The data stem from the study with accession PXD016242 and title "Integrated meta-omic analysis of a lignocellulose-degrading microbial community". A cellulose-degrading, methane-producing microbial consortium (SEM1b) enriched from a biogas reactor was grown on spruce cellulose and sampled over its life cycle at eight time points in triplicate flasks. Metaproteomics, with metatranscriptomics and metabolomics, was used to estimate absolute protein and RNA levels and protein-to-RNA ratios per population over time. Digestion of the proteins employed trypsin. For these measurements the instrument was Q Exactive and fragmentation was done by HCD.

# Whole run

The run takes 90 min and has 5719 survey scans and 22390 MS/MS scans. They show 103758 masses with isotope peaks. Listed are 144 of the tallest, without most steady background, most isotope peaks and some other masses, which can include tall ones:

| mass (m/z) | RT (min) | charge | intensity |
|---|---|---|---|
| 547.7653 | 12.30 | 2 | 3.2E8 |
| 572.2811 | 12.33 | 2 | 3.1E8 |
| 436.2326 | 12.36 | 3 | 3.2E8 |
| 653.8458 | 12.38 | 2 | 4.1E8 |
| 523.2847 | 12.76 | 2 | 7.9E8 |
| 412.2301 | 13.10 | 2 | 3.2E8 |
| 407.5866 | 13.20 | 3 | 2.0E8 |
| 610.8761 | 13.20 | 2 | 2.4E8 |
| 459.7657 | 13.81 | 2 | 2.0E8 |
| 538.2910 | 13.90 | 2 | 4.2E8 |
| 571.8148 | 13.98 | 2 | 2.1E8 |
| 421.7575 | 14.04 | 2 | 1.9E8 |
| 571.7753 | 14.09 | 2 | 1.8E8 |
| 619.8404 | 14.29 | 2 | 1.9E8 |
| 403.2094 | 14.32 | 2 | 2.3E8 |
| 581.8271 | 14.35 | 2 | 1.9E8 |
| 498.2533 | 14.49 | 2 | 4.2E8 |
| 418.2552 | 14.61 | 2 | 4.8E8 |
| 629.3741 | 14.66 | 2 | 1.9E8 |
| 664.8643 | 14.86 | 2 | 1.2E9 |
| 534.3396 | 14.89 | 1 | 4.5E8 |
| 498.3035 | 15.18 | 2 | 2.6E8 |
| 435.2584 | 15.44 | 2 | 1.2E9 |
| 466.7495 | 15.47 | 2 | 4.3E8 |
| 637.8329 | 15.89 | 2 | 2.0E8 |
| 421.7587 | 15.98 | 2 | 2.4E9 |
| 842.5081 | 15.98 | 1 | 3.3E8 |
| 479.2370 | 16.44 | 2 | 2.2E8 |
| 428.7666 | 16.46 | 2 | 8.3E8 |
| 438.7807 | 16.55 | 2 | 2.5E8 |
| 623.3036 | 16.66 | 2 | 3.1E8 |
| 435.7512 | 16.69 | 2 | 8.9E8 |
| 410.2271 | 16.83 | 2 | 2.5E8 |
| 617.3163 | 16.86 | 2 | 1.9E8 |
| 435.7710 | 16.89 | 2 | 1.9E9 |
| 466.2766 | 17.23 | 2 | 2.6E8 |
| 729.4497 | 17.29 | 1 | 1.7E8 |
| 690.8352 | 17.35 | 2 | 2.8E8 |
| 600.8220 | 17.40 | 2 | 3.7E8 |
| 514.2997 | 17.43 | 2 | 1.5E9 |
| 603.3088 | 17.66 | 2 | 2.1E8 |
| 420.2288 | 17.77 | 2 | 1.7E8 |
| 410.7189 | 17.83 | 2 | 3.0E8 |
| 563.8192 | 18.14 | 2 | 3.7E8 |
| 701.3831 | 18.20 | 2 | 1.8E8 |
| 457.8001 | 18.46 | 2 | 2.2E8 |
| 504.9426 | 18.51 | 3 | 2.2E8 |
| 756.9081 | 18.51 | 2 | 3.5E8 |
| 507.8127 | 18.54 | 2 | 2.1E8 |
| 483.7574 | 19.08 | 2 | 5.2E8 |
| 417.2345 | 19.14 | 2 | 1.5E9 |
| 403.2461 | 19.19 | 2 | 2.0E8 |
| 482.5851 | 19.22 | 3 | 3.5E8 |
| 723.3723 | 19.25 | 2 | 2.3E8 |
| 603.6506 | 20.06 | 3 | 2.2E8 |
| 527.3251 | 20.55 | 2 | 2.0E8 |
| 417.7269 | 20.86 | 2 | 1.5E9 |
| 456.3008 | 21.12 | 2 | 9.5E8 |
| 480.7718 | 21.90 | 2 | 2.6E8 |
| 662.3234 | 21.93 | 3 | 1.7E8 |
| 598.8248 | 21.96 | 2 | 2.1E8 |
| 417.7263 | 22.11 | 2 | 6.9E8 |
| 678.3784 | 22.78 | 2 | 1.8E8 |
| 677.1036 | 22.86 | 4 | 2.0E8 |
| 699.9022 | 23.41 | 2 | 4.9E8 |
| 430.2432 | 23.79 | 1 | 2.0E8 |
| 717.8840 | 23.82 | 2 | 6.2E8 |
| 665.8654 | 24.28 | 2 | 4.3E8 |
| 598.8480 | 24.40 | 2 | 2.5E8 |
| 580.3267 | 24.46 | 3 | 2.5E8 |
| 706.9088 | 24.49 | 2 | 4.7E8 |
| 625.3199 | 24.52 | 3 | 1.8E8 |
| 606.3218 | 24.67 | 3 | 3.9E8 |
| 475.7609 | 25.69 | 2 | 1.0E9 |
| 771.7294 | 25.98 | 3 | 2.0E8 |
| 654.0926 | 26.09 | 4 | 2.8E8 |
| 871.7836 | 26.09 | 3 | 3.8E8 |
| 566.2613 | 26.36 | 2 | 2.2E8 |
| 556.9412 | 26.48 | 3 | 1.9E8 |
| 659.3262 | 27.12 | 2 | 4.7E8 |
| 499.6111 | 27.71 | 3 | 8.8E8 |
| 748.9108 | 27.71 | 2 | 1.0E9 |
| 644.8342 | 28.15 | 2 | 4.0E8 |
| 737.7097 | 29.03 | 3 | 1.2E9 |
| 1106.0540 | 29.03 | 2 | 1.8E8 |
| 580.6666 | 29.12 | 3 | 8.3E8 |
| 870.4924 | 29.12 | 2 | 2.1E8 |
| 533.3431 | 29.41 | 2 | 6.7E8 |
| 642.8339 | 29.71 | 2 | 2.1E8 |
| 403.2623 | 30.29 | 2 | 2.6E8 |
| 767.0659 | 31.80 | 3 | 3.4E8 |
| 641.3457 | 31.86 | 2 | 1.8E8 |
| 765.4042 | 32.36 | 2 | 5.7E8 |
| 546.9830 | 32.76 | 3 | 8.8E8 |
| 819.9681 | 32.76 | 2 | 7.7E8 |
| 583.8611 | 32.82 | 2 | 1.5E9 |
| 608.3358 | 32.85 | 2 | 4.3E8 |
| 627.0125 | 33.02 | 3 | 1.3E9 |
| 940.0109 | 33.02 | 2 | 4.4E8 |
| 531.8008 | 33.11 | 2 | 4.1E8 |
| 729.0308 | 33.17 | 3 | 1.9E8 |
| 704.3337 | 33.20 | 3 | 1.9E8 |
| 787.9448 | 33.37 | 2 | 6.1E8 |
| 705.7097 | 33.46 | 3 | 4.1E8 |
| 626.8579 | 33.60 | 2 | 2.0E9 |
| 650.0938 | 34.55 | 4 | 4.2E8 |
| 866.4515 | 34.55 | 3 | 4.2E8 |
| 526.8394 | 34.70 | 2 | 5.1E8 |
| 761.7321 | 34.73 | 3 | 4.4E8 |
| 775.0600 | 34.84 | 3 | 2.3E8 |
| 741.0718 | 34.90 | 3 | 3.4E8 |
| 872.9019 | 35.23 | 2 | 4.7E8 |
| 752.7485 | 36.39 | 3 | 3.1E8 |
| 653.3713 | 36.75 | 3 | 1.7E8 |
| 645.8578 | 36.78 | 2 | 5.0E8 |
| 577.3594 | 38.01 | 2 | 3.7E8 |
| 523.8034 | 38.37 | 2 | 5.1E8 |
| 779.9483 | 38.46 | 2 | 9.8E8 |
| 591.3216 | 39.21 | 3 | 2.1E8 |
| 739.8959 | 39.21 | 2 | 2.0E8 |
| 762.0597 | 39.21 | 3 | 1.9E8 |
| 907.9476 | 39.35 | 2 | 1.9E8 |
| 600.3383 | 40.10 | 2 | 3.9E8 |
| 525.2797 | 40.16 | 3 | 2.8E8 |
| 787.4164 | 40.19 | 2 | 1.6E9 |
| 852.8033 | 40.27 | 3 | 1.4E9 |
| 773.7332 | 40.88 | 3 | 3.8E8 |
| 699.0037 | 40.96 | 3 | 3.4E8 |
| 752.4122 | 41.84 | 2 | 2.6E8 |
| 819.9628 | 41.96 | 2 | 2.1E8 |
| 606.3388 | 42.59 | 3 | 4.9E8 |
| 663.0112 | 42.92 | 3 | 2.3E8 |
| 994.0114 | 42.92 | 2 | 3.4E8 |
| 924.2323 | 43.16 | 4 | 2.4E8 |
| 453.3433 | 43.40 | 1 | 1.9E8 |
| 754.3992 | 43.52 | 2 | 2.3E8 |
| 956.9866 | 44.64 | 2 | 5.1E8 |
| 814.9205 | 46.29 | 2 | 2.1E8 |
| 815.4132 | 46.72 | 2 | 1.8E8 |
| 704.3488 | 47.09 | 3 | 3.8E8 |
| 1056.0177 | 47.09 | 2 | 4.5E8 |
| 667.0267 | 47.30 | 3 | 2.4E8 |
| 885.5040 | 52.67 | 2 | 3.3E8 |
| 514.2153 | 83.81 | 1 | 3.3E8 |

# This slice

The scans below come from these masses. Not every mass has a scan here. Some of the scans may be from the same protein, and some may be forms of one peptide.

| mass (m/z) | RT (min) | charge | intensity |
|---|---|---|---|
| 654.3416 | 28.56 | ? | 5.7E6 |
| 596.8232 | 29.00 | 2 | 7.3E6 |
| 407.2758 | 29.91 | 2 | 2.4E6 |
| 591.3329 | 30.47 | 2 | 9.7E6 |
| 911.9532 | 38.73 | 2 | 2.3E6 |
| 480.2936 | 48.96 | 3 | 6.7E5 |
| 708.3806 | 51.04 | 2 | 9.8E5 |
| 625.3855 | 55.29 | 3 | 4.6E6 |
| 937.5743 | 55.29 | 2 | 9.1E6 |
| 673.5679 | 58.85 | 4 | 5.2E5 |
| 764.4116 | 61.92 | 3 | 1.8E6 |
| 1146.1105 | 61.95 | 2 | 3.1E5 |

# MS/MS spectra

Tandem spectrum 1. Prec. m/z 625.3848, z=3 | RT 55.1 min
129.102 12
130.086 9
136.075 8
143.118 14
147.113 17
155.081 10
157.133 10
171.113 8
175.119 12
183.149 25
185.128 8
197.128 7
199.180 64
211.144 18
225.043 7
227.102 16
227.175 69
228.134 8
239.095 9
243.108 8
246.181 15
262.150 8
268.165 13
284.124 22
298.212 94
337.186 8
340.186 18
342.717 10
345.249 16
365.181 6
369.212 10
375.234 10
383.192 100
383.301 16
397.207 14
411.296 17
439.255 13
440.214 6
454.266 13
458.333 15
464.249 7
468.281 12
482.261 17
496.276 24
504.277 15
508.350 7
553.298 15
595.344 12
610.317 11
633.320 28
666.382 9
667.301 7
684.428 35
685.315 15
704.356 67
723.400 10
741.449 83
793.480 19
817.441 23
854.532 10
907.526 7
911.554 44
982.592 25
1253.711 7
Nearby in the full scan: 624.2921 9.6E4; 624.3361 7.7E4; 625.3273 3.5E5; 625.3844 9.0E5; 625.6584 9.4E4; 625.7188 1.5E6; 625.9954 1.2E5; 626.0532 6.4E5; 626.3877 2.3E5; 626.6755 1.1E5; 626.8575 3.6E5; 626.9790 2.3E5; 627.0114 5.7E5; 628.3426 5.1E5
Candidate peptides: {"IIAIPLGDVAGIGPEIVVK": 0.99}
From: 4-hydroxythreonine-4-phosphate dehydrogenase (pdxA, B5Y706, Coprothermobacter proteolyticus)
Explained peaks:
- 129.102: y1-H2O
- 130.086: y1-NH3
- 143.118: int(LG-CO)
- 147.113: y1
- 155.081: int(GP)
- 157.133: int(IA-CO)
- 171.113: int(LG)
- 183.149: int(IP-CO)
- 185.128: int(IA)
- 199.180: a2
- 211.144: int(IP)
- 227.102: int(PE)
- 227.175: b2
- 228.134: int(VAG)
- 246.181: y2
- 268.165: int(PLG)
- 284.124: int(GPE)
- 298.212: b3
- 340.186: int(PEI)
- 342.717: y6++
- 345.249: y3
- 383.192: int(PLGD)
- 383.301: a4
- 397.207: int(IGPE)
- 411.296: b4
- 439.255: int(PEIV)
- 458.333: y4
- 482.261: int(PLGDV)
- 508.350: b5
- 553.298: int(PLGDVA)
- 684.428: y6
- 741.449: y7
- 793.480: b8
- 854.532: y8
- 911.554: y9
- 982.592: y10
- 1253.711: y13

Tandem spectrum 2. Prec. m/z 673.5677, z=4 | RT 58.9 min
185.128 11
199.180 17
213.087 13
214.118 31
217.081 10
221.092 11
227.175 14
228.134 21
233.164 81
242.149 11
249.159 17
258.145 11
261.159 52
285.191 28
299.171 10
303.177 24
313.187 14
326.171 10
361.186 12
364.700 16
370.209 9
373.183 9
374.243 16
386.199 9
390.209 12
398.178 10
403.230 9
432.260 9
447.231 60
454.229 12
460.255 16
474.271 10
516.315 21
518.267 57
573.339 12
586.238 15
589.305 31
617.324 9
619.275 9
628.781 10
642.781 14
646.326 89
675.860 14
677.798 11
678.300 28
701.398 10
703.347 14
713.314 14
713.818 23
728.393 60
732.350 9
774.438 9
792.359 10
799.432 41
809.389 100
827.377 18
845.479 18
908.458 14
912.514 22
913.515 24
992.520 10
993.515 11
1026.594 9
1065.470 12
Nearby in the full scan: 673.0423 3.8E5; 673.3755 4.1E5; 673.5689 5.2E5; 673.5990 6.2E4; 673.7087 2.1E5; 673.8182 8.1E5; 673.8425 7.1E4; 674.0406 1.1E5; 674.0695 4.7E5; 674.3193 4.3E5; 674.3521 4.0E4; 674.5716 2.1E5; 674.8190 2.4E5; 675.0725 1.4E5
Candidate peptides: unknown
Some peaks fit a peptide that may have been co-isolated: FIILTDAAM[+15.9949]IIAPDLQQK, 3+, precursor 673.04. Ions: b2 261.159, b3 374.243, y3 403.230, y4 516.315, y6 728.393, b7 774.438, y7 799.432, b8 845.479, y8 912.514

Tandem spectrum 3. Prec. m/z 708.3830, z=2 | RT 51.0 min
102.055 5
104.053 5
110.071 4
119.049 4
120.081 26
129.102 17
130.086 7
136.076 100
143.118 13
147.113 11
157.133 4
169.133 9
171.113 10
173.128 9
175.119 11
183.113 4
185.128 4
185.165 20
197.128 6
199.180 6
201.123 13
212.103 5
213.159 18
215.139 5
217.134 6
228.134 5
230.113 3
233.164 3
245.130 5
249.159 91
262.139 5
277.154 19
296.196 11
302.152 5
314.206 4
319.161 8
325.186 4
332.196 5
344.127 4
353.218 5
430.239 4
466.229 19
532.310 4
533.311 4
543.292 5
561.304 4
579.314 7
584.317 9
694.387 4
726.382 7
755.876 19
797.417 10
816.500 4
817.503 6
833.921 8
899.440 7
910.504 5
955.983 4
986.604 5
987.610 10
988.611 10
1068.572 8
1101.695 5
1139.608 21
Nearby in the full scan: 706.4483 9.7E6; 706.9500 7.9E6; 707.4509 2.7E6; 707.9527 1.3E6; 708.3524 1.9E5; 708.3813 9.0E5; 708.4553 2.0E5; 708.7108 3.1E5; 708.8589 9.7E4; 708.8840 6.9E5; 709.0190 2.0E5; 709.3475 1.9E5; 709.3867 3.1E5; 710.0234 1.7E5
Candidate peptides: {"YIAGTLAFIFGDK": 0.99}
From: Methicillin resistance protein (TEPIRE1_2642, F4LTV9, Tepidanaerobacter acetatoxydans)
Explained peaks:
- 120.081: immonium F
- 129.102: y1-H2O
- 130.086: y1-NH3
- 136.076: immonium Y
- 147.113: y1
- 157.133: int(IA-CO)
- 185.128: int(IA)
- 197.128: int(TL-H2O)
- 212.103: int(AGT-H2O)
- 215.139: int(TL)
- 230.113: int(AGT)
- 249.159: a2
- 262.139: y2
- 277.154: b2
- 319.161: y3
- 332.196: int(LAF)
- 466.229: y4
- 561.304: y5-H2O
- 579.314: y5
- 726.382: y6
- 797.417: y7
- 910.504: y8
- 1068.572: y10
- 1139.608: y11

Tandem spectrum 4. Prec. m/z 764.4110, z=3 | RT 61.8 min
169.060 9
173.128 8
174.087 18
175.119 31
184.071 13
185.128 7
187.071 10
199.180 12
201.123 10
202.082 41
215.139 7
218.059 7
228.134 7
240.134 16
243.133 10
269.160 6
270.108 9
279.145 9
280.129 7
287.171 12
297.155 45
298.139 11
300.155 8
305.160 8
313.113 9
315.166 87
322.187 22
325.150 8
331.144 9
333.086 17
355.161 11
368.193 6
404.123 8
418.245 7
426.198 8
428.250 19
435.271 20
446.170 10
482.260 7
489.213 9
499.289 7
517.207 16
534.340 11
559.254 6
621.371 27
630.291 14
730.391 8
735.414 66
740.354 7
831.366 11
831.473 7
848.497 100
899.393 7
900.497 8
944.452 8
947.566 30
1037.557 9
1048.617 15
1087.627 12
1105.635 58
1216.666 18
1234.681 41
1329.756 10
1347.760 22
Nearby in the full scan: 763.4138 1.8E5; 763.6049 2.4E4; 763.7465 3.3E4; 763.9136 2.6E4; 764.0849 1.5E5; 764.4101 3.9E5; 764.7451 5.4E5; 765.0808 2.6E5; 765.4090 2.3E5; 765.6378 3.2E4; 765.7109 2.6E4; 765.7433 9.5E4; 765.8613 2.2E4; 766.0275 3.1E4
Candidate peptides: {"NSIIADGC[+57.0215]IIEGTVINSVLFR": 0.99}
From: Glucose-1-phosphate adenylyltransferase, GlgD subunit (Cthe_3167, A3DK83, Acetivibrio thermocellus)
Explained peaks:
- 173.128: int(SI-CO)
- 174.087: a2
- 175.119: y1
- 184.071: b2-H2O
- 185.128: int(IA)
- 187.071: int(AD)
- 201.123: int(SI)
- 202.082: b2
- 215.139: int(IE-CO)
- 218.059: int(GC[+57.0215])
- 228.134: int(IN)
- 243.133: int(IE)
- 287.171: a3
- 297.155: b3-H2O
- 298.139: b3-NH3
- 300.155: int(IAD)
- 305.160: y2-NH3
- 315.166: b3
- 322.187: y2
- 331.144: int(GC[+57.0215]I)
- 333.086: int(DGC[+57.0215])
- 404.123: int(ADGC[+57.0215])
- 418.245: y3-NH3
- 428.250: b4
- 435.271: y3
- 446.170: int(DGC[+57.0215]I)
- 482.260: b5-NH3
- 499.289: b5
- 534.340: y4
- 621.371: y5
- 735.414: y6
- 831.366: b8
- 831.473: y7-NH3
- 848.497: y7
- 944.452: b9
- 947.566: y8
- 1048.617: y9
- 1087.627: y10-H2O
- 1105.635: y10
- 1216.666: y11-H2O
- 1234.681: y11
- 1329.756: y12-H2O
- 1347.760: y12

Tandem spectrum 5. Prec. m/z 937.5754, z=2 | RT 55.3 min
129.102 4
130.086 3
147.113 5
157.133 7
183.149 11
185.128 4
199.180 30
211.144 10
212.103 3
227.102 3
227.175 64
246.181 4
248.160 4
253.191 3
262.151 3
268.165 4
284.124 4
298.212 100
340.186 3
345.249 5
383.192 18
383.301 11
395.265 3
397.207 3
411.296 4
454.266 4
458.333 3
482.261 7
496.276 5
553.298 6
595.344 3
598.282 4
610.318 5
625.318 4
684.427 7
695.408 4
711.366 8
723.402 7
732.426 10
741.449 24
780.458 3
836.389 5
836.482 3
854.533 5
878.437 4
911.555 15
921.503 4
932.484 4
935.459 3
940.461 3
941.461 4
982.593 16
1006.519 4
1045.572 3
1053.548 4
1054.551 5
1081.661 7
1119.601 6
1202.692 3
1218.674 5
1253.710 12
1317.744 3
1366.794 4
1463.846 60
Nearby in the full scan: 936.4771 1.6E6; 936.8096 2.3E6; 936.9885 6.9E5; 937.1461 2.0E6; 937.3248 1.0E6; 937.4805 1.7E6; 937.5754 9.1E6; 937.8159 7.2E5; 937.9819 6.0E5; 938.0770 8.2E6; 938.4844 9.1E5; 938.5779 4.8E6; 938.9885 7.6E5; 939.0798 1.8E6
The same neutral mass as scan 1, at another charge and at about the same time. The peaks in common include scan 1's y3, y4, y6, y7, y8, y9, y10 and y13.
Candidate peptides: {"IIAIPLGDVAGIGPEIVVK": 0.99}
From: 4-hydroxythreonine-4-phosphate dehydrogenase (pdxA, B5Y706, Coprothermobacter proteolyticus)
Explained peaks:
- 129.102: y1-H2O
- 130.086: y1-NH3
- 147.113: y1
- 157.133: int(IA-CO)
- 183.149: int(IP-CO)
- 185.128: int(IA)
- 199.180: a2
- 211.144: int(IP)
- 227.102: int(PE)
- 227.175: b2
- 246.181: y2
- 268.165: int(PLG)
- 284.124: int(GPE)
- 298.212: b3
- 340.186: int(PEI)
- 345.249: y3
- 383.192: int(PLGD)
- 383.301: a4
- 395.265: int(IAIP)
- 397.207: int(IGPE)
- 411.296: b4
- 458.333: y4
- 482.261: int(PLGDV)
- 553.298: int(PLGDVA)
- 684.427: y6
- 732.426: y15++
- 741.449: y7
- 780.458: y16-NH3++
- 854.533: y8
- 911.555: y9
- 982.593: y10
- 1081.661: y11
- 1253.710: y13
- 1366.794: y14
- 1463.846: y15

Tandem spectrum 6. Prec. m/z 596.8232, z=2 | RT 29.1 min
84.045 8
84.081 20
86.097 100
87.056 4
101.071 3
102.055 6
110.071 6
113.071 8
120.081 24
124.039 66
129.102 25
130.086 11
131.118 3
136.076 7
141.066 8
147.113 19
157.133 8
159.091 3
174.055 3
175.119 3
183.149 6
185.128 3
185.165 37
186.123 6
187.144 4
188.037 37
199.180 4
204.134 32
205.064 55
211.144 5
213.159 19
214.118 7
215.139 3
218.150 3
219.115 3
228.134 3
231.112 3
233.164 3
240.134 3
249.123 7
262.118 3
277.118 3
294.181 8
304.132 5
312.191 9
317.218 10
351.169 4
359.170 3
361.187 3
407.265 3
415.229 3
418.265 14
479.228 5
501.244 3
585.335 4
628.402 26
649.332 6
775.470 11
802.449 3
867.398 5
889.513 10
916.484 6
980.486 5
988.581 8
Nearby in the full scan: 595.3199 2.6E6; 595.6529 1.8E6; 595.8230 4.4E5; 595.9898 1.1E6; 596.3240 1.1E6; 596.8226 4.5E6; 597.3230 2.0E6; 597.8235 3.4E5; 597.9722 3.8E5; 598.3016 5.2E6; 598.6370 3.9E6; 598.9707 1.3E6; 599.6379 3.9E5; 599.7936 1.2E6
Candidate peptides: {"GM[+15.9949]VNFPITIGK": 0.99}
From: Glucose-1-phosphate adenylyltransferase, GlgD subunit (Cthe_3167, A3DK83, Acetivibrio thermocellus)
Explained peaks:
- 84.081: immonium K-NH3
- 86.097: immonium L/I
- 87.056: immonium N
- 120.081: immonium F
- 129.102: y1-H2O
- 130.086: y1-NH3
- 141.066: b2-CH4SO
- 147.113: y1
- 183.149: int(PI-CO)
- 186.123: y2-H2O
- 187.144: int(IT-CO)
- 204.134: y2
- 205.064: b2
- 211.144: int(PI)
- 214.118: int(VN)
- 215.139: int(IT)
- 240.134: b3-CH4SO
- 262.118: int(NF)
- 294.181: int(PIT-H2O)
- 304.132: b3
- 312.191: int(PIT)
- 317.218: y3
- 359.170: int(NFP)
- 361.187: int(VNF)
- 418.265: y4
- 501.244: b5-CH4SO
- 628.402: y6
- 775.470: y7
- 889.513: y8
- 988.581: y9

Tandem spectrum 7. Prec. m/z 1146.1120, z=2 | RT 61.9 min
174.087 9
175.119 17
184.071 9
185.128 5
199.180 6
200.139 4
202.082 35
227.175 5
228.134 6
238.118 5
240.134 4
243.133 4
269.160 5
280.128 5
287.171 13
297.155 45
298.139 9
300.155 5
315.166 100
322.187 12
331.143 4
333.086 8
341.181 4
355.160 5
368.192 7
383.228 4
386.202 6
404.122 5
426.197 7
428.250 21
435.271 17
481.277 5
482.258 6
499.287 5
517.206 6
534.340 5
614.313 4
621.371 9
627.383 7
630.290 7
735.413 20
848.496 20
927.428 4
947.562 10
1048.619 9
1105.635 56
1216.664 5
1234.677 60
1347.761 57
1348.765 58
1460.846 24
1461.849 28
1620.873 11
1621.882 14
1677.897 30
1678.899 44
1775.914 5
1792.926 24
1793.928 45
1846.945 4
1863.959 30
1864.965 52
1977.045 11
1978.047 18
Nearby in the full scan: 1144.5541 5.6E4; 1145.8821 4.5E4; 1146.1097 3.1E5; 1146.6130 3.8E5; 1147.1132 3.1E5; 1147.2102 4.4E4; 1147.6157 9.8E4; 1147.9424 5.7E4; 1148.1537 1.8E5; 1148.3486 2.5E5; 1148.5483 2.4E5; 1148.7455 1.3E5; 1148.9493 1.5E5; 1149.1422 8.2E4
Same neutral mass as scan 4, at another charge and at about the same time. Shared peaks include scan 4's y5, y6, y7, y8, y9, y10, y11 and y12.
Candidate peptides: {"NSIIADGC[+57.0215]IIEGTVINSVLFR": 0.99}
From: Glucose-1-phosphate adenylyltransferase, GlgD subunit (Cthe_3167, A3DK83, Acetivibrio thermocellus)
Explained peaks:
- 174.087: a2
- 175.119: y1
- 184.071: b2-H2O
- 185.128: int(IA)
- 199.180: int(II-CO)
- 200.139: int(IN-CO)
- 202.082: b2
- 227.175: int(II)
- 228.134: int(IN)
- 243.133: int(IE)
- 287.171: a3
- 297.155: b3-H2O
- 298.139: b3-NH3
- 300.155: int(IAD)
- 315.166: b3
- 322.187: y2
- 331.143: int(GC[+57.0215]I)
- 333.086: int(DGC[+57.0215])
- 404.122: int(ADGC[+57.0215])
- 428.250: b4
- 435.271: y3
- 481.277: b5-H2O
- 482.258: b5-NH3
- 499.287: b5
- 534.340: y4
- 614.313: b6
- 621.371: y5
- 735.413: y6
- 848.496: y7
- 927.428: b9-NH3
- 947.562: y8
- 1048.619: y9
- 1105.635: y10
- 1216.664: y11-H2O
- 1234.677: y11
- 1347.761: y12
- 1348.765: y12 isotope
- 1460.846: y13
- 1461.849: y13 isotope
- 1620.873: y14
- 1621.882: y14 isotope
- 1677.897: y15
- 1678.899: y15 isotope
- 1792.926: y16
- 1793.928: y16 isotope
- 1846.945: y17-NH3
- 1863.959: y17
- 1864.965: y17 isotope
- 1977.045: y18
- 1978.047: y18 isotope

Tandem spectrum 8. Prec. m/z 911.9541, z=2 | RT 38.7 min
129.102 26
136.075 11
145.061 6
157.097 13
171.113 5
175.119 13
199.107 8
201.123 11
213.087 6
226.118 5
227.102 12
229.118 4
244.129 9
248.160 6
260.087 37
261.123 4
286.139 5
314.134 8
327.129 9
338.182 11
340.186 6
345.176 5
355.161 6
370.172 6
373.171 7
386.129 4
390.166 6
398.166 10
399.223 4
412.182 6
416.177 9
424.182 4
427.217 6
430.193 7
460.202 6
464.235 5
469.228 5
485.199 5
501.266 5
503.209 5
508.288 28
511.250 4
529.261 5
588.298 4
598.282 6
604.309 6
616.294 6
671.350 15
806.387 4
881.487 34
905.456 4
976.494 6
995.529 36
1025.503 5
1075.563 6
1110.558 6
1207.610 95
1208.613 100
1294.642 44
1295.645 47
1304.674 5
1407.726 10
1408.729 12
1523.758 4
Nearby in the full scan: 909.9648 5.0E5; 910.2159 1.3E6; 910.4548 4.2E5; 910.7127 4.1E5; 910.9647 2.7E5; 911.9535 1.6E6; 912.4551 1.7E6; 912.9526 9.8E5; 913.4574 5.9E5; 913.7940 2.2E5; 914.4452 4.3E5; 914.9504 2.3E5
Candidate peptides: {"GVSGDLSPDNPLYGLYR": 0.99}
From: Methicillin resistance protein (TEPIRE1_2642, F4LTV9, Tepidanaerobacter acetatoxydans)
Explained peaks:
- 129.102: a2
- 136.075: immonium Y
- 145.061: int(SG)
- 157.097: b2
- 171.113: int(GL)
- 175.119: y1
- 201.123: int(LS)
- 213.087: int(PD)
- 226.118: b3-H2O
- 229.118: int(DL)
- 244.129: b3
- 260.087: int(SGD)
- 286.139: int(GDL)
- 327.129: int(PDN)
- 338.182: y2
- 373.171: int(SGDL)
- 398.166: b5-H2O
- 416.177: b5
- 424.182: int(PDNP)
- 501.266: a6
- 508.288: y4
- 511.250: b6-H2O
- 529.261: b6
- 588.298: a7
- 598.282: b7-H2O
- 604.309: y10++
- 616.294: b7
- 671.350: y5
- 881.487: y7
- 995.529: y8
- 1110.558: y9
- 1207.610: y10
- 1208.613: y10 isotope
- 1294.642: y11
- 1295.645: y11 isotope
- 1407.726: y12
- 1408.729: y12 isotope

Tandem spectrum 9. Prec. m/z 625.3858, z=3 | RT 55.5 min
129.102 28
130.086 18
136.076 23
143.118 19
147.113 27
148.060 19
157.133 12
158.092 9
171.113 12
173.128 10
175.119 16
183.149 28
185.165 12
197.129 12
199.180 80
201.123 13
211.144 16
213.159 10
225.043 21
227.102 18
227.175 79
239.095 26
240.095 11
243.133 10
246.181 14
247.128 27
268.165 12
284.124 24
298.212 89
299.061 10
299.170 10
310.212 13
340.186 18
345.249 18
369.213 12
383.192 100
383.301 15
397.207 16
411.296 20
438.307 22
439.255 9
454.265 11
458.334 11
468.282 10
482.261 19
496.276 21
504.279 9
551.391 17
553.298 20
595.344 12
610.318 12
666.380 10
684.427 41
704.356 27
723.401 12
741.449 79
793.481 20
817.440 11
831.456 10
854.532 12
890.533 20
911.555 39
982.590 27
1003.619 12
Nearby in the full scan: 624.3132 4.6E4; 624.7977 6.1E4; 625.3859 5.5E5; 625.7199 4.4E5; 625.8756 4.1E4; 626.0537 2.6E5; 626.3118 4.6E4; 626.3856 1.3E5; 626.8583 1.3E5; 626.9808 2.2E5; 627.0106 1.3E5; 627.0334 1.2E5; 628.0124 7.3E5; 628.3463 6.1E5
Same neutral mass as scan 5, in a different charge state and at about the same time. Recurring here: that scan's y2, y3, y4, y6, y7, y8, y9 and y10.
Candidate peptides: {"IIAIPLGDVAGIGPEIVVK": 0.99}
From: 4-hydroxythreonine-4-phosphate dehydrogenase (pdxA, B5Y706, Coprothermobacter proteolyticus)
Explained peaks:
- 129.102: y1-H2O
- 130.086: y1-NH3
- 143.118: int(LG-CO)
- 147.113: y1
- 171.113: int(LG)
- 173.128: y3++
- 183.149: int(IP-CO)
- 185.165: int(IV-CO)
- 199.180: a2
- 211.144: int(IP)
- 213.159: int(IV)
- 227.102: int(PE)
- 227.175: b2
- 243.133: int(EI)
- 246.181: y2
- 268.165: int(PLG)
- 284.124: int(GPE)
- 298.212: b3
- 299.170: int(AGIG)
- 340.186: int(PEI)
- 345.249: y3
- 383.192: int(PLGD)
- 383.301: a4
- 397.207: int(IGPE)
- 411.296: b4
- 439.255: int(PEIV)
- 458.334: y4
- 482.261: int(PLGDV)
- 553.298: int(PLGDVA)
- 684.427: y6
- 741.449: y7
- 793.481: b8
- 854.532: y8
- 911.555: y9
- 982.590: y10

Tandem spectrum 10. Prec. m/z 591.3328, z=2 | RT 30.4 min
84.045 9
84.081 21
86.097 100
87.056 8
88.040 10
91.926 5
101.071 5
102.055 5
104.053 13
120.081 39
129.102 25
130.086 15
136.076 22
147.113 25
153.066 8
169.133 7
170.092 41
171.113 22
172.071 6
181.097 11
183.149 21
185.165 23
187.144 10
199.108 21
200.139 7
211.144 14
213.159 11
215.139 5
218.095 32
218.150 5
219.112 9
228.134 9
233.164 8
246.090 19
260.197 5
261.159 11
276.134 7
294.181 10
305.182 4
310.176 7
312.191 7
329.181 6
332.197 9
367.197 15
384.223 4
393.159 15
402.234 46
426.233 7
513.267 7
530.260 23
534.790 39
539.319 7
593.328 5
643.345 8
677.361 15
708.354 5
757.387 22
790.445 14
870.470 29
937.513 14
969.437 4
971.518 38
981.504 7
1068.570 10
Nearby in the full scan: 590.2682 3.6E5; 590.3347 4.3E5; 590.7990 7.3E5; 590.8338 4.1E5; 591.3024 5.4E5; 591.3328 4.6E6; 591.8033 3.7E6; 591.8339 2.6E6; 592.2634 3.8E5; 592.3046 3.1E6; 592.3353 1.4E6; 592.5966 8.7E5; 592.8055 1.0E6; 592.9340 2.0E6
Candidate peptides: {"LPTLNIYGYK": 0.99}
From: Glucose-1-phosphate adenylyltransferase, GlgD subunit (Cthe_3167, A3DK83, Acetivibrio thermocellus)
Explained peaks:
- 84.081: immonium K-NH3
- 86.097: immonium L/I
- 87.056: immonium N
- 129.102: y1-H2O
- 130.086: y1-NH3
- 136.076: immonium Y
- 147.113: y1
- 171.113: int(PT-CO)
- 181.097: int(PT-H2O)
- 183.149: a2
- 187.144: int(TL-CO)
- 199.108: int(PT)
- 200.139: int(LN-CO)
- 211.144: b2
- 215.139: int(TL)
- 228.134: int(LN)
- 294.181: b3-H2O
- 310.176: y2
- 312.191: b3
- 329.181: int(TLN)
- 367.197: y3
- 426.233: int(PTLN)
- 530.260: y4
- 534.790: y9++
- 539.319: b5
- 643.345: y5
- 757.387: y6
- 870.470: y7
- 971.518: y8
- 1068.570: y9

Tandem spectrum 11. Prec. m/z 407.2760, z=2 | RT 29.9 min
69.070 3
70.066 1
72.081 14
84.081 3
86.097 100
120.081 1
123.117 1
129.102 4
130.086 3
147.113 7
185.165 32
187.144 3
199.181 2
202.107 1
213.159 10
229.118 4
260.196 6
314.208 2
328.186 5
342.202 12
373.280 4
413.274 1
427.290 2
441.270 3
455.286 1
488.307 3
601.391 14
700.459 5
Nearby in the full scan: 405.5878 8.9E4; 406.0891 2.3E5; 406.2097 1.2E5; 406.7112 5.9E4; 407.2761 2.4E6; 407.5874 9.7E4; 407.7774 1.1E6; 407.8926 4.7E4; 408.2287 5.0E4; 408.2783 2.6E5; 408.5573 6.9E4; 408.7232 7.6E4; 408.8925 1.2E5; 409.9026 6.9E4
Candidate peptides: {"IVLDLIK": 0.98}
From: Large ribosomal subunit protein uL22 (rplV, A3DJH7, Acetivibrio thermocellus)
Explained peaks:
- 72.081: immonium V
- 84.081: immonium K-NH3
- 86.097: immonium L/I
- 129.102: y1-H2O
- 130.086: y1-NH3
- 147.113: y1
- 185.165: a2
- 213.159: b2
- 229.118: int(LD)
- 260.196: y2
- 328.186: int(VLD)
- 342.202: int(LDL)
- 373.280: y3
- 413.274: a4
- 441.270: b4
- 455.286: int(LDLI)
- 488.307: y4
- 601.391: y5
- 700.459: y6

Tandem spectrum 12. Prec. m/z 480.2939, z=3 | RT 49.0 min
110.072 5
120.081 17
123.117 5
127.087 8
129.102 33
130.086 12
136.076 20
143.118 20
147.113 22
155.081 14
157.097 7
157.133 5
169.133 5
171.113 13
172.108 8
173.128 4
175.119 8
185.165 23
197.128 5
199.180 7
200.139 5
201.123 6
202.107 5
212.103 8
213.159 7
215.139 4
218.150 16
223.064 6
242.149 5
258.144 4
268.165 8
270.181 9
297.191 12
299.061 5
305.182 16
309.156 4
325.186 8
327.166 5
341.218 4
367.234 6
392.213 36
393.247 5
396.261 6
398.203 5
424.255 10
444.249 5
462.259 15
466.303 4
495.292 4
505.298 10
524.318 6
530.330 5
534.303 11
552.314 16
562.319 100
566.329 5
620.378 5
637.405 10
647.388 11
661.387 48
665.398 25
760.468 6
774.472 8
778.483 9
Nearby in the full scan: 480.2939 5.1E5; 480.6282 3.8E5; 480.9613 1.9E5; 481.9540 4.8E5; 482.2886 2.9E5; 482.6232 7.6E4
Candidate peptides: no confident match

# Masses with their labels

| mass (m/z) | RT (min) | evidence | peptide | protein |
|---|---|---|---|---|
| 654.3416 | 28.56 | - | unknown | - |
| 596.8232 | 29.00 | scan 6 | GM[+15.9949]VNFPITIGK | Glucose-1-phosphate adenylyltransferase, GlgD subunit (A3DK83) |
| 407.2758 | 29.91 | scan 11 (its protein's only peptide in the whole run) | IVLDLIK | rplV (rests on one peptide) |
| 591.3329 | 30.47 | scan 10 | LPTLNIYGYK | Glucose-1-phosphate adenylyltransferase, GlgD subunit (A3DK83) |
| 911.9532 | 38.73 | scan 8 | GVSGDLSPDNPLYGLYR | Methicillin resistance protein (F4LTV9) |
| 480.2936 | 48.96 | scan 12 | unknown | - |
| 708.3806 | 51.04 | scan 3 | YIAGTLAFIFGDK | Methicillin resistance protein (F4LTV9) |
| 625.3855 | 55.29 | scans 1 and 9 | IIAIPLGDVAGIGPEIVVK | pdxA |
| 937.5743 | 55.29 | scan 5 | IIAIPLGDVAGIGPEIVVK | pdxA |
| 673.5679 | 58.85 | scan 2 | unknown | - |
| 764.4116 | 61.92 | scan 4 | NSIIADGC[+57.0215]IIEGTVINSVLFR | Glucose-1-phosphate adenylyltransferase, GlgD subunit (A3DK83) |
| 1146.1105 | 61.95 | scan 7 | NSIIADGC[+57.0215]IIEGTVINSVLFR | Glucose-1-phosphate adenylyltransferase, GlgD subunit (A3DK83) |

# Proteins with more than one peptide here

- Scans 3 and 8: 2 peptides of Methicillin resistance protein (TEPIRE1_2642, F4LTV9, Tepidanaerobacter acetatoxydans). These scans cover residues 239-251 and 292-308 of its 360 residues.
- Scans 4, 6, 7 and 10: 3 peptides of Glucose-1-phosphate adenylyltransferase, GlgD subunit (Cthe_3167, A3DK83, Acetivibrio thermocellus). These scans cover residues 227-236, 293-313 and 359-369 of its 373 residues.